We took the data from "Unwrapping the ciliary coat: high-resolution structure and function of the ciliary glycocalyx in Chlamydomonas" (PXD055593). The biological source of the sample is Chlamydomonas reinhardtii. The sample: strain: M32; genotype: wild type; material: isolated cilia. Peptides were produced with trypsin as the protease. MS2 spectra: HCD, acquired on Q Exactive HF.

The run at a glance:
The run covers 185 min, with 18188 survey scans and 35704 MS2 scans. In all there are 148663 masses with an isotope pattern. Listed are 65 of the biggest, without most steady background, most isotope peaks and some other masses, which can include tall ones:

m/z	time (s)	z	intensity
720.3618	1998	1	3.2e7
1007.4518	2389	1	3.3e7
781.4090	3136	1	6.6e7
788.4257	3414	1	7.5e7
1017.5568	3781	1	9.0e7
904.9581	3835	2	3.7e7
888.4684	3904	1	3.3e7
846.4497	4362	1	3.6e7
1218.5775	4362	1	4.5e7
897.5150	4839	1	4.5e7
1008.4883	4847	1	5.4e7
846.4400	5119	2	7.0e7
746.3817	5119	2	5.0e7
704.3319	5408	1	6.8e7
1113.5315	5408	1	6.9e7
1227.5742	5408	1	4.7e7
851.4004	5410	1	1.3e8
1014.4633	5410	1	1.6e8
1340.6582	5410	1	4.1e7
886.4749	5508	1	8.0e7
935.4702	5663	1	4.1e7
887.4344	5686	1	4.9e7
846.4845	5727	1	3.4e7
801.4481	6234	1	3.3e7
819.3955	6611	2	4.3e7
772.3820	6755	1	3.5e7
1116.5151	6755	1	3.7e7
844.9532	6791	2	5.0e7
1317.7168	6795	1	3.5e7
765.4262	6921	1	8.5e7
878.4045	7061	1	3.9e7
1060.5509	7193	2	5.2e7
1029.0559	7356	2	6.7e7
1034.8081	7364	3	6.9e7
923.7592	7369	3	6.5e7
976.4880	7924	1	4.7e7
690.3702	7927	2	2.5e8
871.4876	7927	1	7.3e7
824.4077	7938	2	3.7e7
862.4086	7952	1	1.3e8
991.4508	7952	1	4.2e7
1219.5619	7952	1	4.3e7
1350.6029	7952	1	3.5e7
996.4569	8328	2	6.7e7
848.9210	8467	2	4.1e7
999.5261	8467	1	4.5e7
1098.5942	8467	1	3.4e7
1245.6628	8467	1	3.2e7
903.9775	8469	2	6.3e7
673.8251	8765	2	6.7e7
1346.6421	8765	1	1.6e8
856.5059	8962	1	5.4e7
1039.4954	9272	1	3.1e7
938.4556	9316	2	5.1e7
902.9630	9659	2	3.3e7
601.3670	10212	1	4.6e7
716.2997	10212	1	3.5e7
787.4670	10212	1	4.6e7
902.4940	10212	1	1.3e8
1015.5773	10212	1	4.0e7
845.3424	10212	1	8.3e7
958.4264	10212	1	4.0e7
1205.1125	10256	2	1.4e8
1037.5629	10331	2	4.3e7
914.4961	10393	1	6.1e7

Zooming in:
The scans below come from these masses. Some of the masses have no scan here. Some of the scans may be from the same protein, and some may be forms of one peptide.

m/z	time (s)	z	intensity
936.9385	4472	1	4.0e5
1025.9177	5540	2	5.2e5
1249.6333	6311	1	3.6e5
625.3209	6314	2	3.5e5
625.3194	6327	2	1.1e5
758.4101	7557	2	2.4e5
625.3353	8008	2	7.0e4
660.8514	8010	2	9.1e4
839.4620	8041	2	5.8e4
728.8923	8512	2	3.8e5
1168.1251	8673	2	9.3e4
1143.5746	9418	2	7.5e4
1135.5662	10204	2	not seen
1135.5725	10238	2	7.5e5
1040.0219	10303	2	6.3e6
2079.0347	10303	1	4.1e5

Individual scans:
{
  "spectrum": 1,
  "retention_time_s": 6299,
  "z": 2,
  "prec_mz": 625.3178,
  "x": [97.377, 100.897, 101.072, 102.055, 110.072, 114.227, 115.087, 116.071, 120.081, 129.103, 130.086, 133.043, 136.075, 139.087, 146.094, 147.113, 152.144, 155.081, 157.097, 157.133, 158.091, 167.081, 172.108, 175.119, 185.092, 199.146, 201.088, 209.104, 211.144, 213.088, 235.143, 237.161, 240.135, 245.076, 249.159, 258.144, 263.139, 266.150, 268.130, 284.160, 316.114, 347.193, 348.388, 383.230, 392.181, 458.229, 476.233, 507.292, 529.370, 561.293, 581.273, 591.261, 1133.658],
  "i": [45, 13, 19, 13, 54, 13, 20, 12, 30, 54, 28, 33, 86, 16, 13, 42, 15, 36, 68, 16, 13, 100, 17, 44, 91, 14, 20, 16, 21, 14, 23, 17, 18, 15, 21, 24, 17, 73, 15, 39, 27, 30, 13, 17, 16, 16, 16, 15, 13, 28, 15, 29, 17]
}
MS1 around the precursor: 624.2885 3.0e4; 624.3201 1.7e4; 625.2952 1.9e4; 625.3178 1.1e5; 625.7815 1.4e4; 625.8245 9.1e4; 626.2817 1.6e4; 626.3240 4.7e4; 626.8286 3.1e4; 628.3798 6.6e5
Matched peaks: 147.113 y(1); 347.193 y(3); 476.233 y(4); 591.261 y(5); 185.092 b(2); 284.160 b(3); 383.230 b(4); 129.103 y(1)-H2O; 130.086 y(1)-NH3; 258.144 y(2)-H2O; 458.229 y(4)-H2O; 167.081 b(2)-H2O; 266.150 b(3)-H2O; 157.097 a(2); 201.088 EA internal; 235.143 VY-CO internal; 245.076 DE internal; 263.139 VY internal; 316.114 DEA internal; 392.181 YID internal; 102.055 Imm-E; 136.075 Imm-Y
Ranked matches:
- PSVVYIDEAEK	firm, 99%

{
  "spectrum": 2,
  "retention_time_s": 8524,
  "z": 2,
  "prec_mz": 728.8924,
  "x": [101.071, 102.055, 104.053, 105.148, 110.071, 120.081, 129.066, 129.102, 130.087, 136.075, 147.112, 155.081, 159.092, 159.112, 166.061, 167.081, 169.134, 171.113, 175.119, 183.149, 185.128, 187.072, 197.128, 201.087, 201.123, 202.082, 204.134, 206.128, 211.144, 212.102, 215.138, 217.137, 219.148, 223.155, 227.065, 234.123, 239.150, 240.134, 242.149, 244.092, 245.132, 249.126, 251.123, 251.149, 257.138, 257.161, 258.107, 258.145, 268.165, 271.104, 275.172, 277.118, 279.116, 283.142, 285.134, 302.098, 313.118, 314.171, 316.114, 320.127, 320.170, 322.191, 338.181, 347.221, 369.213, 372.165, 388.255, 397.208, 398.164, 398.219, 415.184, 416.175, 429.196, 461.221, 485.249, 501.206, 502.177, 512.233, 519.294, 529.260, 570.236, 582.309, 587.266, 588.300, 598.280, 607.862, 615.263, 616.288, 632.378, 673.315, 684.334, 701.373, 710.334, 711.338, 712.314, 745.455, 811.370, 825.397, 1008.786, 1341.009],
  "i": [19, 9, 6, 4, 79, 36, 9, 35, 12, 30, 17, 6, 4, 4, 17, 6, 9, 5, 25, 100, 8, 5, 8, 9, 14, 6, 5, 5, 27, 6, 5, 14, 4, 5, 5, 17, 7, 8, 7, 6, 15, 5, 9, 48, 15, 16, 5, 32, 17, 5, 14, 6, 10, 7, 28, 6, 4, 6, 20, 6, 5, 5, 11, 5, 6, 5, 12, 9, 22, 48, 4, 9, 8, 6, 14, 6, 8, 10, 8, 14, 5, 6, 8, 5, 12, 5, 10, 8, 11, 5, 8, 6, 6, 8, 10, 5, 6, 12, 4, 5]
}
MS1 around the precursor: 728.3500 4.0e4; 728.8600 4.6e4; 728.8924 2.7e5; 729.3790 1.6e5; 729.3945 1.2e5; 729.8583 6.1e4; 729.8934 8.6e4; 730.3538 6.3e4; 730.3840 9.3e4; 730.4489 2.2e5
Matched peaks: 147.112 y(1); 275.172 y(2); 388.255 y(3); 519.294 y(4); 632.378 y(5); 745.455 y(6); 211.144 b(2); 268.165 b(3); 397.208 b(4); 512.233 b(5); 712.314 b(7); 825.397 b(8); 129.102 y(1)-H2O; 130.087 y(1)-NH3; 257.161 y(2)-H2O; 258.145 y(2)-NH3; 183.149 a(2); 369.213 a(4); 302.098 GED internal; 314.171 EAI internal; 316.114 DEA internal; 415.184 LGED internal; 429.196 DEAI internal; 101.071 Imm-Q; 102.055 Imm-E; 104.053 Imm-M
Ranked matches:
- PLGEDEAILMIQK	firm, 99%

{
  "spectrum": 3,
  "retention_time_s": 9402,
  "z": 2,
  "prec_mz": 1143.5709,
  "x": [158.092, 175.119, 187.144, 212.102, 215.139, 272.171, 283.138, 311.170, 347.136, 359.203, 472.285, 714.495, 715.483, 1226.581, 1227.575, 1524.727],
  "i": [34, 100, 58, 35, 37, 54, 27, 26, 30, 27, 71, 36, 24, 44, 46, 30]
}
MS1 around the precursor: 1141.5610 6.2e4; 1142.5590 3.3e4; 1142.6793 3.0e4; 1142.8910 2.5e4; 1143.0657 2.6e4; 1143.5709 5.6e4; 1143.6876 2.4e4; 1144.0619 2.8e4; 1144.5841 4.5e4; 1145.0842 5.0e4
Matched peaks: 175.119 y(1); 272.171 y(2); 359.203 y(3); 472.285 y(4); 1226.581 y(11); 1524.727 y(14); 215.139 b(2); 158.092 y(1)-NH3; 187.144 a(2); 347.136 M(ox)AQ internal; 1227.575 y(11)+i
Ranked matches:
- TLM(ox)AQSIANLSGSNFFDISPR selected as M+1	good, 90%

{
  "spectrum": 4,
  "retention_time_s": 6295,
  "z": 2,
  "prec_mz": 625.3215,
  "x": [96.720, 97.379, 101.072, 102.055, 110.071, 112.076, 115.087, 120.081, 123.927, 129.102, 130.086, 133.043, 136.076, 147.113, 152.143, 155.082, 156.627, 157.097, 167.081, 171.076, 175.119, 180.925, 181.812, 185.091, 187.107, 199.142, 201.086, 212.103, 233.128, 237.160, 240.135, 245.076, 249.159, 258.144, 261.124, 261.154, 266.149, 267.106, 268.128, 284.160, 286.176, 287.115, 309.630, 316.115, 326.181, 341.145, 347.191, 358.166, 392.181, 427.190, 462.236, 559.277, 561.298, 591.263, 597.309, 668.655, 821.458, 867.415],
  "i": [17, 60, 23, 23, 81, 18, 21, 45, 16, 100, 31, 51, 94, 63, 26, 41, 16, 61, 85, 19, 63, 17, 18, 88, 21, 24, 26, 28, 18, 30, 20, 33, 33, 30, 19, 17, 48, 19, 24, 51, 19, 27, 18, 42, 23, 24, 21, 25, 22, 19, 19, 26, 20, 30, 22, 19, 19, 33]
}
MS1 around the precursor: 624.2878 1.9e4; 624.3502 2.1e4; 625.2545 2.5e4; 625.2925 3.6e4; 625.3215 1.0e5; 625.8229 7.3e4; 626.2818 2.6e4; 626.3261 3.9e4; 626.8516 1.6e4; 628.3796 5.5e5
Same precursor as scan 1 and at about the same time. Recurring here: scan 1's b(2), b(3), y(1), y(3) and y(5).
Matched peaks: 147.113 y(1); 347.191 y(3); 591.263 y(5); 867.415 y(7); 185.091 b(2); 284.160 b(3); 129.102 y(1)-H2O; 130.086 y(1)-NH3; 258.144 y(2)-H2O; 167.081 b(2)-H2O; 266.149 b(3)-H2O; 157.097 a(2); 286.176 SVV internal; 316.115 DEA internal; 392.181 YID internal; 102.055 Imm-E; 136.076 Imm-Y
Ranked matches:
- PSVVYIDEAEK	firm, 99%

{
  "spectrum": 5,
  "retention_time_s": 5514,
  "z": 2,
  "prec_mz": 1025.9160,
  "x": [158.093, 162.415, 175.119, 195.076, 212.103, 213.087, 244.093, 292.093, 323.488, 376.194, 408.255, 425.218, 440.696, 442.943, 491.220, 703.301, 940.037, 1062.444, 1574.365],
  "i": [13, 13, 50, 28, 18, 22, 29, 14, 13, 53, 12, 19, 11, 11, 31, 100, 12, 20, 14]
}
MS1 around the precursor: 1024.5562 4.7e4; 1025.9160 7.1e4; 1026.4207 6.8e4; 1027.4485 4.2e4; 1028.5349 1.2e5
Matched peaks: 175.119 y(1); 376.194 y(4); 491.220 y(5); 703.301 y(7); 1062.444 y(10); 212.103 b(2); 158.093 y(1)-NH3; 195.076 b(2)-NH3; 213.087 PD internal
Ranked matches:
- NPDTGEYPDFPDPDDGGSR	good, 90%

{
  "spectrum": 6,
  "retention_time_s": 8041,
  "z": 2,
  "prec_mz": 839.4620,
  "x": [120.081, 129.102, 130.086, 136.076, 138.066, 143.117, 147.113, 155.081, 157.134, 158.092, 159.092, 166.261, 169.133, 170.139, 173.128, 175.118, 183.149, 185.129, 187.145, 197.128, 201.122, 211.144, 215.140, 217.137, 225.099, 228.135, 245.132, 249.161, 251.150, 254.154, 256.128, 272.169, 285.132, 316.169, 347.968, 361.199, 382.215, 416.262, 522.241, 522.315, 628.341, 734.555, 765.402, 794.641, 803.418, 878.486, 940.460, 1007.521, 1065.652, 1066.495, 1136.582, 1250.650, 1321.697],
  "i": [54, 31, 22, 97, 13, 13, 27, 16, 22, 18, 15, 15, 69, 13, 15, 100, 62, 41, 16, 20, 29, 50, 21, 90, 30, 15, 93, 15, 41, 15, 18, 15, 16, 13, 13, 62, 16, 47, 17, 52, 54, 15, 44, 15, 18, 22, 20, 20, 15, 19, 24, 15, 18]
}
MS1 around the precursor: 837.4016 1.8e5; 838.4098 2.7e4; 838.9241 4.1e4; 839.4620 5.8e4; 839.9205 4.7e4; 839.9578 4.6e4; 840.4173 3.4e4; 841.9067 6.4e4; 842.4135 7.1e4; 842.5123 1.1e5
Matched peaks: 175.118 y(1); 416.262 y(3); 628.341 y(5); 765.402 y(6); 878.486 y(7); 1007.521 y(8); 1136.582 y(9); 245.132 b(2); 158.092 y(1)-NH3; 217.137 a(2); 316.169 MIA internal
Ranked matches:
- LMIALEEIHPDQLR	firm, 98%

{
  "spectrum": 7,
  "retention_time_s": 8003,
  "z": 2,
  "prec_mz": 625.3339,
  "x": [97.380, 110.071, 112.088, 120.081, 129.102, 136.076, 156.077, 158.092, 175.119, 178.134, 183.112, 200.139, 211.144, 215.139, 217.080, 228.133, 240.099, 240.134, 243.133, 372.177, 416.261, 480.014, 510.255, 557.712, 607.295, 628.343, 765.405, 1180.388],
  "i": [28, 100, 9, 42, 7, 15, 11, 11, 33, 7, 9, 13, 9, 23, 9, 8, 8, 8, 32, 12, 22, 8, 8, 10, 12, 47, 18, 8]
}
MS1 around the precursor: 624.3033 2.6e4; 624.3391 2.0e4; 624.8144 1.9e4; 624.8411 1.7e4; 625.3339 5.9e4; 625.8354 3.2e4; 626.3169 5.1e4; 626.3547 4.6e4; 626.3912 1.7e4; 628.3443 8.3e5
Relative to scan 6, this peptide measures about 428.26 Da lighter. Recurring here: scan 6's y(1), y(3), y(5) and y(6).
Matched peaks: 175.119 y(1); 416.261 y(3); 628.343 y(5); 765.405 y(6); 243.133 b(2); 372.177 b(3); 158.092 y(1)-NH3; 215.139 a(2); 110.071 Imm-H; 112.088 Imm-R-NH3
Ranked matches:
- LEEIHPDQLR	firm, 99%

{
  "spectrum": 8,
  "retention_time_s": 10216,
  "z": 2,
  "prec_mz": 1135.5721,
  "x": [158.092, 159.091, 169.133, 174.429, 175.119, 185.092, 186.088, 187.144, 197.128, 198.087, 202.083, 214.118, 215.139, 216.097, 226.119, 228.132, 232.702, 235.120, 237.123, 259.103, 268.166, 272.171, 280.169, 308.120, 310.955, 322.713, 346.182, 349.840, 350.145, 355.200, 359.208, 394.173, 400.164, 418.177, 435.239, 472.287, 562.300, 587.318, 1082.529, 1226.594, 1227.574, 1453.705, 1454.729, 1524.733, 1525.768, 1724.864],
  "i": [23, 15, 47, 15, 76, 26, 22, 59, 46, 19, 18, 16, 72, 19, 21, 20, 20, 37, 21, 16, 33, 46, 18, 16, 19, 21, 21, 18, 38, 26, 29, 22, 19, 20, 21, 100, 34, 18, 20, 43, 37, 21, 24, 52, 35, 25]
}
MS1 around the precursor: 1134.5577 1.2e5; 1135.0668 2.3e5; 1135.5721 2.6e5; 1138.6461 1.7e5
Matched peaks: 175.119 y(1); 272.171 y(2); 359.208 y(3); 472.287 y(4); 587.318 y(5); 1082.529 y(9); 1226.594 y(11); 1453.705 y(13); 1524.733 y(14); 1724.864 y(16); 215.139 b(2); 346.182 b(3); 158.092 y(1)-NH3; 197.128 b(2)-H2O; 187.144 a(2); 185.092 SP internal; 186.088 AN internal; 198.087 QS-H2O internal; 202.083 SN internal; 216.097 QS internal; 228.132 NL internal; 259.103 GSN internal; 418.177 MAQS internal
Ranked matches:
- TLMAQSIANLSGSNFFDISPR selected as M+1	good, 95%

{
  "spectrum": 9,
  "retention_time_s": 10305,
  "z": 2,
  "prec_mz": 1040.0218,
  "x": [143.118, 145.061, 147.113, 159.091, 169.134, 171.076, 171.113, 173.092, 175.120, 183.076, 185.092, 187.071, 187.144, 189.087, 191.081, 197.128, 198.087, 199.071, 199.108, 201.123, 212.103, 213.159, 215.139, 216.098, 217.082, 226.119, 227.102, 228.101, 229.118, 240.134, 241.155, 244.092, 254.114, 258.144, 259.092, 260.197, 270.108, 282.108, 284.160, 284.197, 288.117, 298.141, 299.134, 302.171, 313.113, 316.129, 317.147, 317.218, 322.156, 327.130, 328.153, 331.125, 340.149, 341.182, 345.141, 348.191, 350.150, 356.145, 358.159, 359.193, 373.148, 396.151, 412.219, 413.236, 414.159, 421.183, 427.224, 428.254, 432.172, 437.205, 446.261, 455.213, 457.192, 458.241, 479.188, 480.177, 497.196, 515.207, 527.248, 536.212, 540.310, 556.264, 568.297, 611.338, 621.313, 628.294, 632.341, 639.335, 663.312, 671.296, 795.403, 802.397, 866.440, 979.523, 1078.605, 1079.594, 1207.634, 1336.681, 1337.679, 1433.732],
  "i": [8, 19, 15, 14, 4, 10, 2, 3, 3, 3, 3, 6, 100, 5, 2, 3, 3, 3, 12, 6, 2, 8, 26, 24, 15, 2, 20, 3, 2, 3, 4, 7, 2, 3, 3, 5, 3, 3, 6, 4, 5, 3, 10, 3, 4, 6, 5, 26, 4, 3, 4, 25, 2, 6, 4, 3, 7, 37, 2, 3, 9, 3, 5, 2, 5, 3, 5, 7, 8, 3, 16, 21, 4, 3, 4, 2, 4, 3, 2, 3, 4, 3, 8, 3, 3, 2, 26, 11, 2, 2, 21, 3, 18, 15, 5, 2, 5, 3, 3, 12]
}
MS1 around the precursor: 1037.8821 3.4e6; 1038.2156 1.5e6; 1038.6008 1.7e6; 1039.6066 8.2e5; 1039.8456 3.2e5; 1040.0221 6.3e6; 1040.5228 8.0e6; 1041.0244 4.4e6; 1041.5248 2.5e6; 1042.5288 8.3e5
Matched peaks: 147.113 y(1); 260.197 y(2); 317.218 y(3); 446.261 y(4); 632.341 y(5); 795.403 y(6); 866.440 y(7); 979.523 y(8); 1207.634 y(10); 1336.681 y(11); 1433.732 y(12); 215.139 b(2); 302.171 b(3); 359.193 b(4); 428.254 y(4)-H2O; 197.128 b(2)-H2O; 284.160 b(3)-H2O; 341.182 b(4)-H2O; 412.219 b(5)-H2O; 527.248 b(6)-H2O; 628.294 b(7)-H2O; 187.144 a(2); 143.118 GL-CO internal; 145.061 SG internal; 171.113 GL internal; 187.071 AD internal; 189.087 DT-CO internal; 198.087 SGA-H2O internal; 199.071 DT-H2O internal; 199.108 TP internal; 201.123 IS internal; 213.159 VL internal; 216.098 SGA internal; 217.082 DT internal; 227.102 PE internal; 229.118 EV internal; 240.134 ISG-H2O internal; 244.092 GAD internal; 258.144 ISG internal; 259.092 EE internal; 270.108 ADT-H2O internal; 284.197 VLA internal; 288.117 ADT internal; 316.129 WE internal; 322.156 YW-CO internal; 331.125 SGAD internal; 340.149 EEV-H2O internal; 345.141 GADT internal; 348.191 LAY internal; 350.150 YW internal; 356.145 PEE internal; 358.159 EEV internal; 373.148 WEG internal; 413.236 EVLA internal; 455.213 PEEV internal; 457.192 TPEE internal; 536.212 YWEG internal; 568.297 PEEVL internal; 639.335 PEEVLA internal; 159.091 Imm-W; 1337.679 y(11)+i
Ranked matches:
- TISGADTPEEVLAYWEGLK	firm, 99%

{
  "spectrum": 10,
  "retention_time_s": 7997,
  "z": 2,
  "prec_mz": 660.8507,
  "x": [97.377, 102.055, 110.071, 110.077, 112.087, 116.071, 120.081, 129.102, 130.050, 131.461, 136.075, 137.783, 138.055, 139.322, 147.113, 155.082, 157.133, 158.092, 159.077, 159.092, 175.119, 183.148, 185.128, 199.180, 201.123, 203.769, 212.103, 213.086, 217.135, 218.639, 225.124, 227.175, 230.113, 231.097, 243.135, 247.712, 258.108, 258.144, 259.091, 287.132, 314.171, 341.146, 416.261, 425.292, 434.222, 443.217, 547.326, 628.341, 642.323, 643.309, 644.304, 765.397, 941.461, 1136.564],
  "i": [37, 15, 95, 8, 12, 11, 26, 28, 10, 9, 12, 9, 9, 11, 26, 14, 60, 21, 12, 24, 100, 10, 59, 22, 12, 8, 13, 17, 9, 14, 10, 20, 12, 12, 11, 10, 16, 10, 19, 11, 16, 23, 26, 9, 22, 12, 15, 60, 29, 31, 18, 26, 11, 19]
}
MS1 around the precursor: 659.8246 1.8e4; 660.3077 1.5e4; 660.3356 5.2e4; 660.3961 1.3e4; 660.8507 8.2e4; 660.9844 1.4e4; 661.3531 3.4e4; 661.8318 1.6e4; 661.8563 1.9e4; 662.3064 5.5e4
Against scan 7, the neutral mass is about 71.03 Da heavier. The two peak together, so the shorter may have broken off the longer in the ion source. Shared peaks include scan 7's y(1), y(3), y(5) and y(6). Moved by the same mass: that scan's b(2) to 314.171 (b(3) here), b(3) to 443.217 (b(4) here).
Matched peaks: 175.119 y(1); 416.261 y(3); 628.341 y(5); 765.397 y(6); 1136.564 y(9); 185.128 b(2); 314.171 b(3); 443.217 b(4); 158.092 y(1)-NH3; 157.133 a(2); 213.086 PD internal; 225.124 LE-H2O internal; 231.097 EE-CO internal; 243.135 LE internal; 259.091 EE internal; 341.146 PDQ internal; 102.055 Imm-E; 110.071 Imm-H; 112.087 Imm-R-NH3
Ranked matches:
- ALEEIHPDQLR	firm, 99%

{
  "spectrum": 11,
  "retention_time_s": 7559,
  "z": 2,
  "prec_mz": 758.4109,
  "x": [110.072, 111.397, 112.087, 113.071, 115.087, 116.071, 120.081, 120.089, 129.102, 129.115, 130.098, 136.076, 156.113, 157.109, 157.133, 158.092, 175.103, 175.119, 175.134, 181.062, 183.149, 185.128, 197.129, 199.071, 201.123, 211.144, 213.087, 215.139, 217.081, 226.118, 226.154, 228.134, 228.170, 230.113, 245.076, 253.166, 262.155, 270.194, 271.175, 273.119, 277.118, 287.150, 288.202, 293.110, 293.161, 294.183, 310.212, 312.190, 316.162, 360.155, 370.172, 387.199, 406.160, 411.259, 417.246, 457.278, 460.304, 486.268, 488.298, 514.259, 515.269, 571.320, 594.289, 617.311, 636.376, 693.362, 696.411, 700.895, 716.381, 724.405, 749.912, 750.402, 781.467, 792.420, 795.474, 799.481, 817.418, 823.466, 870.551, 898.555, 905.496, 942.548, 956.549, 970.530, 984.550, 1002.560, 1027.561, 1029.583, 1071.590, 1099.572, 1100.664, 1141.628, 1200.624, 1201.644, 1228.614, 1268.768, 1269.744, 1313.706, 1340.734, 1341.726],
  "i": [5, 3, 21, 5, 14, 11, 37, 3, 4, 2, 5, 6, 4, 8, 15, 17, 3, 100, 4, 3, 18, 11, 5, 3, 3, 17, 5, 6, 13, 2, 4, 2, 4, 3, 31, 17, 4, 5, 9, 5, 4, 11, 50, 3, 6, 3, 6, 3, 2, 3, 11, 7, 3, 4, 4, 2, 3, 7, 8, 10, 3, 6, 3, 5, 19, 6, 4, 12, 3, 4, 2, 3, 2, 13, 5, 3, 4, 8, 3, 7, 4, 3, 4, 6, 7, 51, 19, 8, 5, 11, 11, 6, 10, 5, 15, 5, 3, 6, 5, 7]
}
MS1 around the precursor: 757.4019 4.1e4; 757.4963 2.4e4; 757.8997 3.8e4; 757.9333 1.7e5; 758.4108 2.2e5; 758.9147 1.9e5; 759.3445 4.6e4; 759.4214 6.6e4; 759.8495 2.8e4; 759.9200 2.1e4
Matched peaks: 175.119 y(1); 288.202 y(2); 417.246 y(3); 693.362 y(5); 792.420 y(6); 905.496 y(7); 1002.560 y(8); 636.376 y(10)²⁺; 700.895 y(11)²⁺; 245.076 b(2); 514.259 b(4); 724.405 b(6); 823.466 b(7); 970.530 b(8); 1099.572 b(9); 1228.614 b(10); 1341.726 b(11); 157.109 y(1)-H2O; 158.092 y(1)-NH3; 270.194 y(2)-H2O; 271.175 y(2)-NH3; 984.550 y(8)-H2O; 1141.628 y(9)-NH3; 571.320 y(9)-NH3²⁺; 594.289 b(5)-NH3; 217.081 a(2); 795.474 a(7); 1200.624 a(10); 1313.706 a(11); 749.912 precursor-NH3²⁺; 183.149 PI-CO internal; 211.144 PI internal; 277.118 FE internal; 310.212 PIV internal; 406.160 FEE internal; 457.278 PIVF internal; 112.087 Imm-R-NH3; 120.081 Imm-F; 129.115 Imm-R
Ranked matches:
- DELRPIVFEEIR	firm, 99%
Apparently also in the isolation window: ALFRPITVMVPDR, charge 2, m/z 757.93; its peaks: 185.128 b(2); 387.199 y(3); 486.268 y(4); 488.298 b(4); 799.481 b(7); 817.418 y(7); 898.555 b(8); 1027.561 y(9); 1029.583 b(9); 1340.734 b(12)

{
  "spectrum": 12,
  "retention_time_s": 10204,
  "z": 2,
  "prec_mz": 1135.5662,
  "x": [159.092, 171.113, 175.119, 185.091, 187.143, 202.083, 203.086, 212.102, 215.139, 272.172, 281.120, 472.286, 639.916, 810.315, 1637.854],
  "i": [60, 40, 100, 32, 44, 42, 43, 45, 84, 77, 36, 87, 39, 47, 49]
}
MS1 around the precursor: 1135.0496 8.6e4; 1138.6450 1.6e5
Matched peaks: 175.119 y(1); 272.172 y(2); 472.286 y(4); 215.139 b(2); 187.143 a(2); 185.091 SP internal; 202.083 SN internal; 203.086 MA internal
Ranked matches:
- TLMAQSIANLSGSNFFDISPR selected as M+1	speculative, 35%
- TLMAQSIAN(deam)LSGSNFFDISPR	speculative, 15%
- TLMAQ(deam)SIANLSGSNFFDISPR	speculative, 15%
- TLMAQSIANLSGSN(deam)FFDISPR	speculative, 5%

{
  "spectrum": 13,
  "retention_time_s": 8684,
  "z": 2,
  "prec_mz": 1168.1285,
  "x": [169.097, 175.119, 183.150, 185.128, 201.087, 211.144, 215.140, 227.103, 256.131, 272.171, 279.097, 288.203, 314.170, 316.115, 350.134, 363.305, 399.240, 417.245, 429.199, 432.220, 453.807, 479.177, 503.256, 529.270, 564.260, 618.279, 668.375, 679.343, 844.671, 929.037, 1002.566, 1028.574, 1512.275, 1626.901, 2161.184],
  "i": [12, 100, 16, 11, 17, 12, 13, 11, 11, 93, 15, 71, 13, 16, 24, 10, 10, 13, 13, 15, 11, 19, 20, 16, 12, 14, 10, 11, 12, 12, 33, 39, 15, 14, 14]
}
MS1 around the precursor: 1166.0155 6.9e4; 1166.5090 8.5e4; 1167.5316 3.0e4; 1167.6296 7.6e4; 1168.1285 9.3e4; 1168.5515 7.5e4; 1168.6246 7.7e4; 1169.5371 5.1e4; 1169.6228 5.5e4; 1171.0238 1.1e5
Matched peaks: 175.119 y(1); 288.203 y(2); 417.245 y(3); 1002.566 y(8); 1028.574 y(17)²⁺; 279.097 b(2); 350.134 b(3); 479.177 b(4); 183.150 PI-CO internal; 201.087 AE internal; 211.144 PI internal; 314.170 AEL internal; 316.115 DAE internal; 429.199 DAEL internal
Ranked matches:
- YDAELVKDELRPIVFEEIR selected as M+1	good, 90%

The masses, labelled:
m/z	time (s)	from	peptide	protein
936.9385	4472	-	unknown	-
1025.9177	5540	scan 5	NPDTGEYPDFPDPDDGGSR	ATPase AAA-type core domain-containing protein (A0A2K3DJI6)
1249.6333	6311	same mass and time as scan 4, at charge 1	PSVVYIDEAEK	ATPase AAA-type core domain-containing protein (A0A2K3DJI6)
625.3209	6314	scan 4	PSVVYIDEAEK	ATPase AAA-type core domain-containing protein (A0A2K3DJI6)
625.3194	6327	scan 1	PSVVYIDEAEK	ATPase AAA-type core domain-containing protein (A0A2K3DJI6)
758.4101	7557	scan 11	DELRPIVFEEIR	ATPase AAA-type core domain-containing protein (A0A2K3DJI6)
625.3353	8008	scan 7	LEEIHPDQLR	Uncharacterized protein (A8IPZ5)
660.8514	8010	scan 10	ALEEIHPDQLR	Uncharacterized protein (A8IPZ5)
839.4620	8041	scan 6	LMIALEEIHPDQLR	Uncharacterized protein (A8IPZ5)
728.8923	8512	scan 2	PLGEDEAILMIQK	ATPase AAA-type core domain-containing protein (A0A2K3DJI6)
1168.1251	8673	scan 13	YDAELVKDELRPIVFEEIR selected as M+1	ATPase AAA-type core domain-containing protein (A0A2K3DJI6)
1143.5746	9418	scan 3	TLM(ox)AQSIANLSGSNFFDISPR selected as M+1	ATPase AAA-type core domain-containing protein (A0A2K3DJI6)
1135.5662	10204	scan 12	TLMAQSIANLSGSNFFDISPR selected as M+1 (only a guess)	ATPase AAA-type core domain-containing protein (A0A2K3DJI6), if the peptide is right
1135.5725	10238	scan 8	TLMAQSIANLSGSNFFDISPR selected as M+1	ATPase AAA-type core domain-containing protein (A0A2K3DJI6)
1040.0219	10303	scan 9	TISGADTPEEVLAYWEGLK	Uncharacterized protein (A8IPZ5)
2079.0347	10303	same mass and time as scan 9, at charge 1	TISGADTPEEVLAYWEGLK	Uncharacterized protein (A8IPZ5)

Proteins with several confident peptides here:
- Scans 1, 2, 3, 4, 5, 8, 11 and 13: 6 peptides of ATPase AAA-type core domain-containing protein (CHLRE_07g325762v5, A0A2K3DJI6). These scans cover residues 159-171, 309-327, 417-435, 584-604 and 631-641 of its 836 residues. Scan 12 may belong here too.
- Scans 6, 7, 9 and 10: 4 peptides of Uncharacterized protein (CHLRE_17g703850v5, A8IPZ5). These scans cover residues 345-363 and 454-467 of its 749 residues.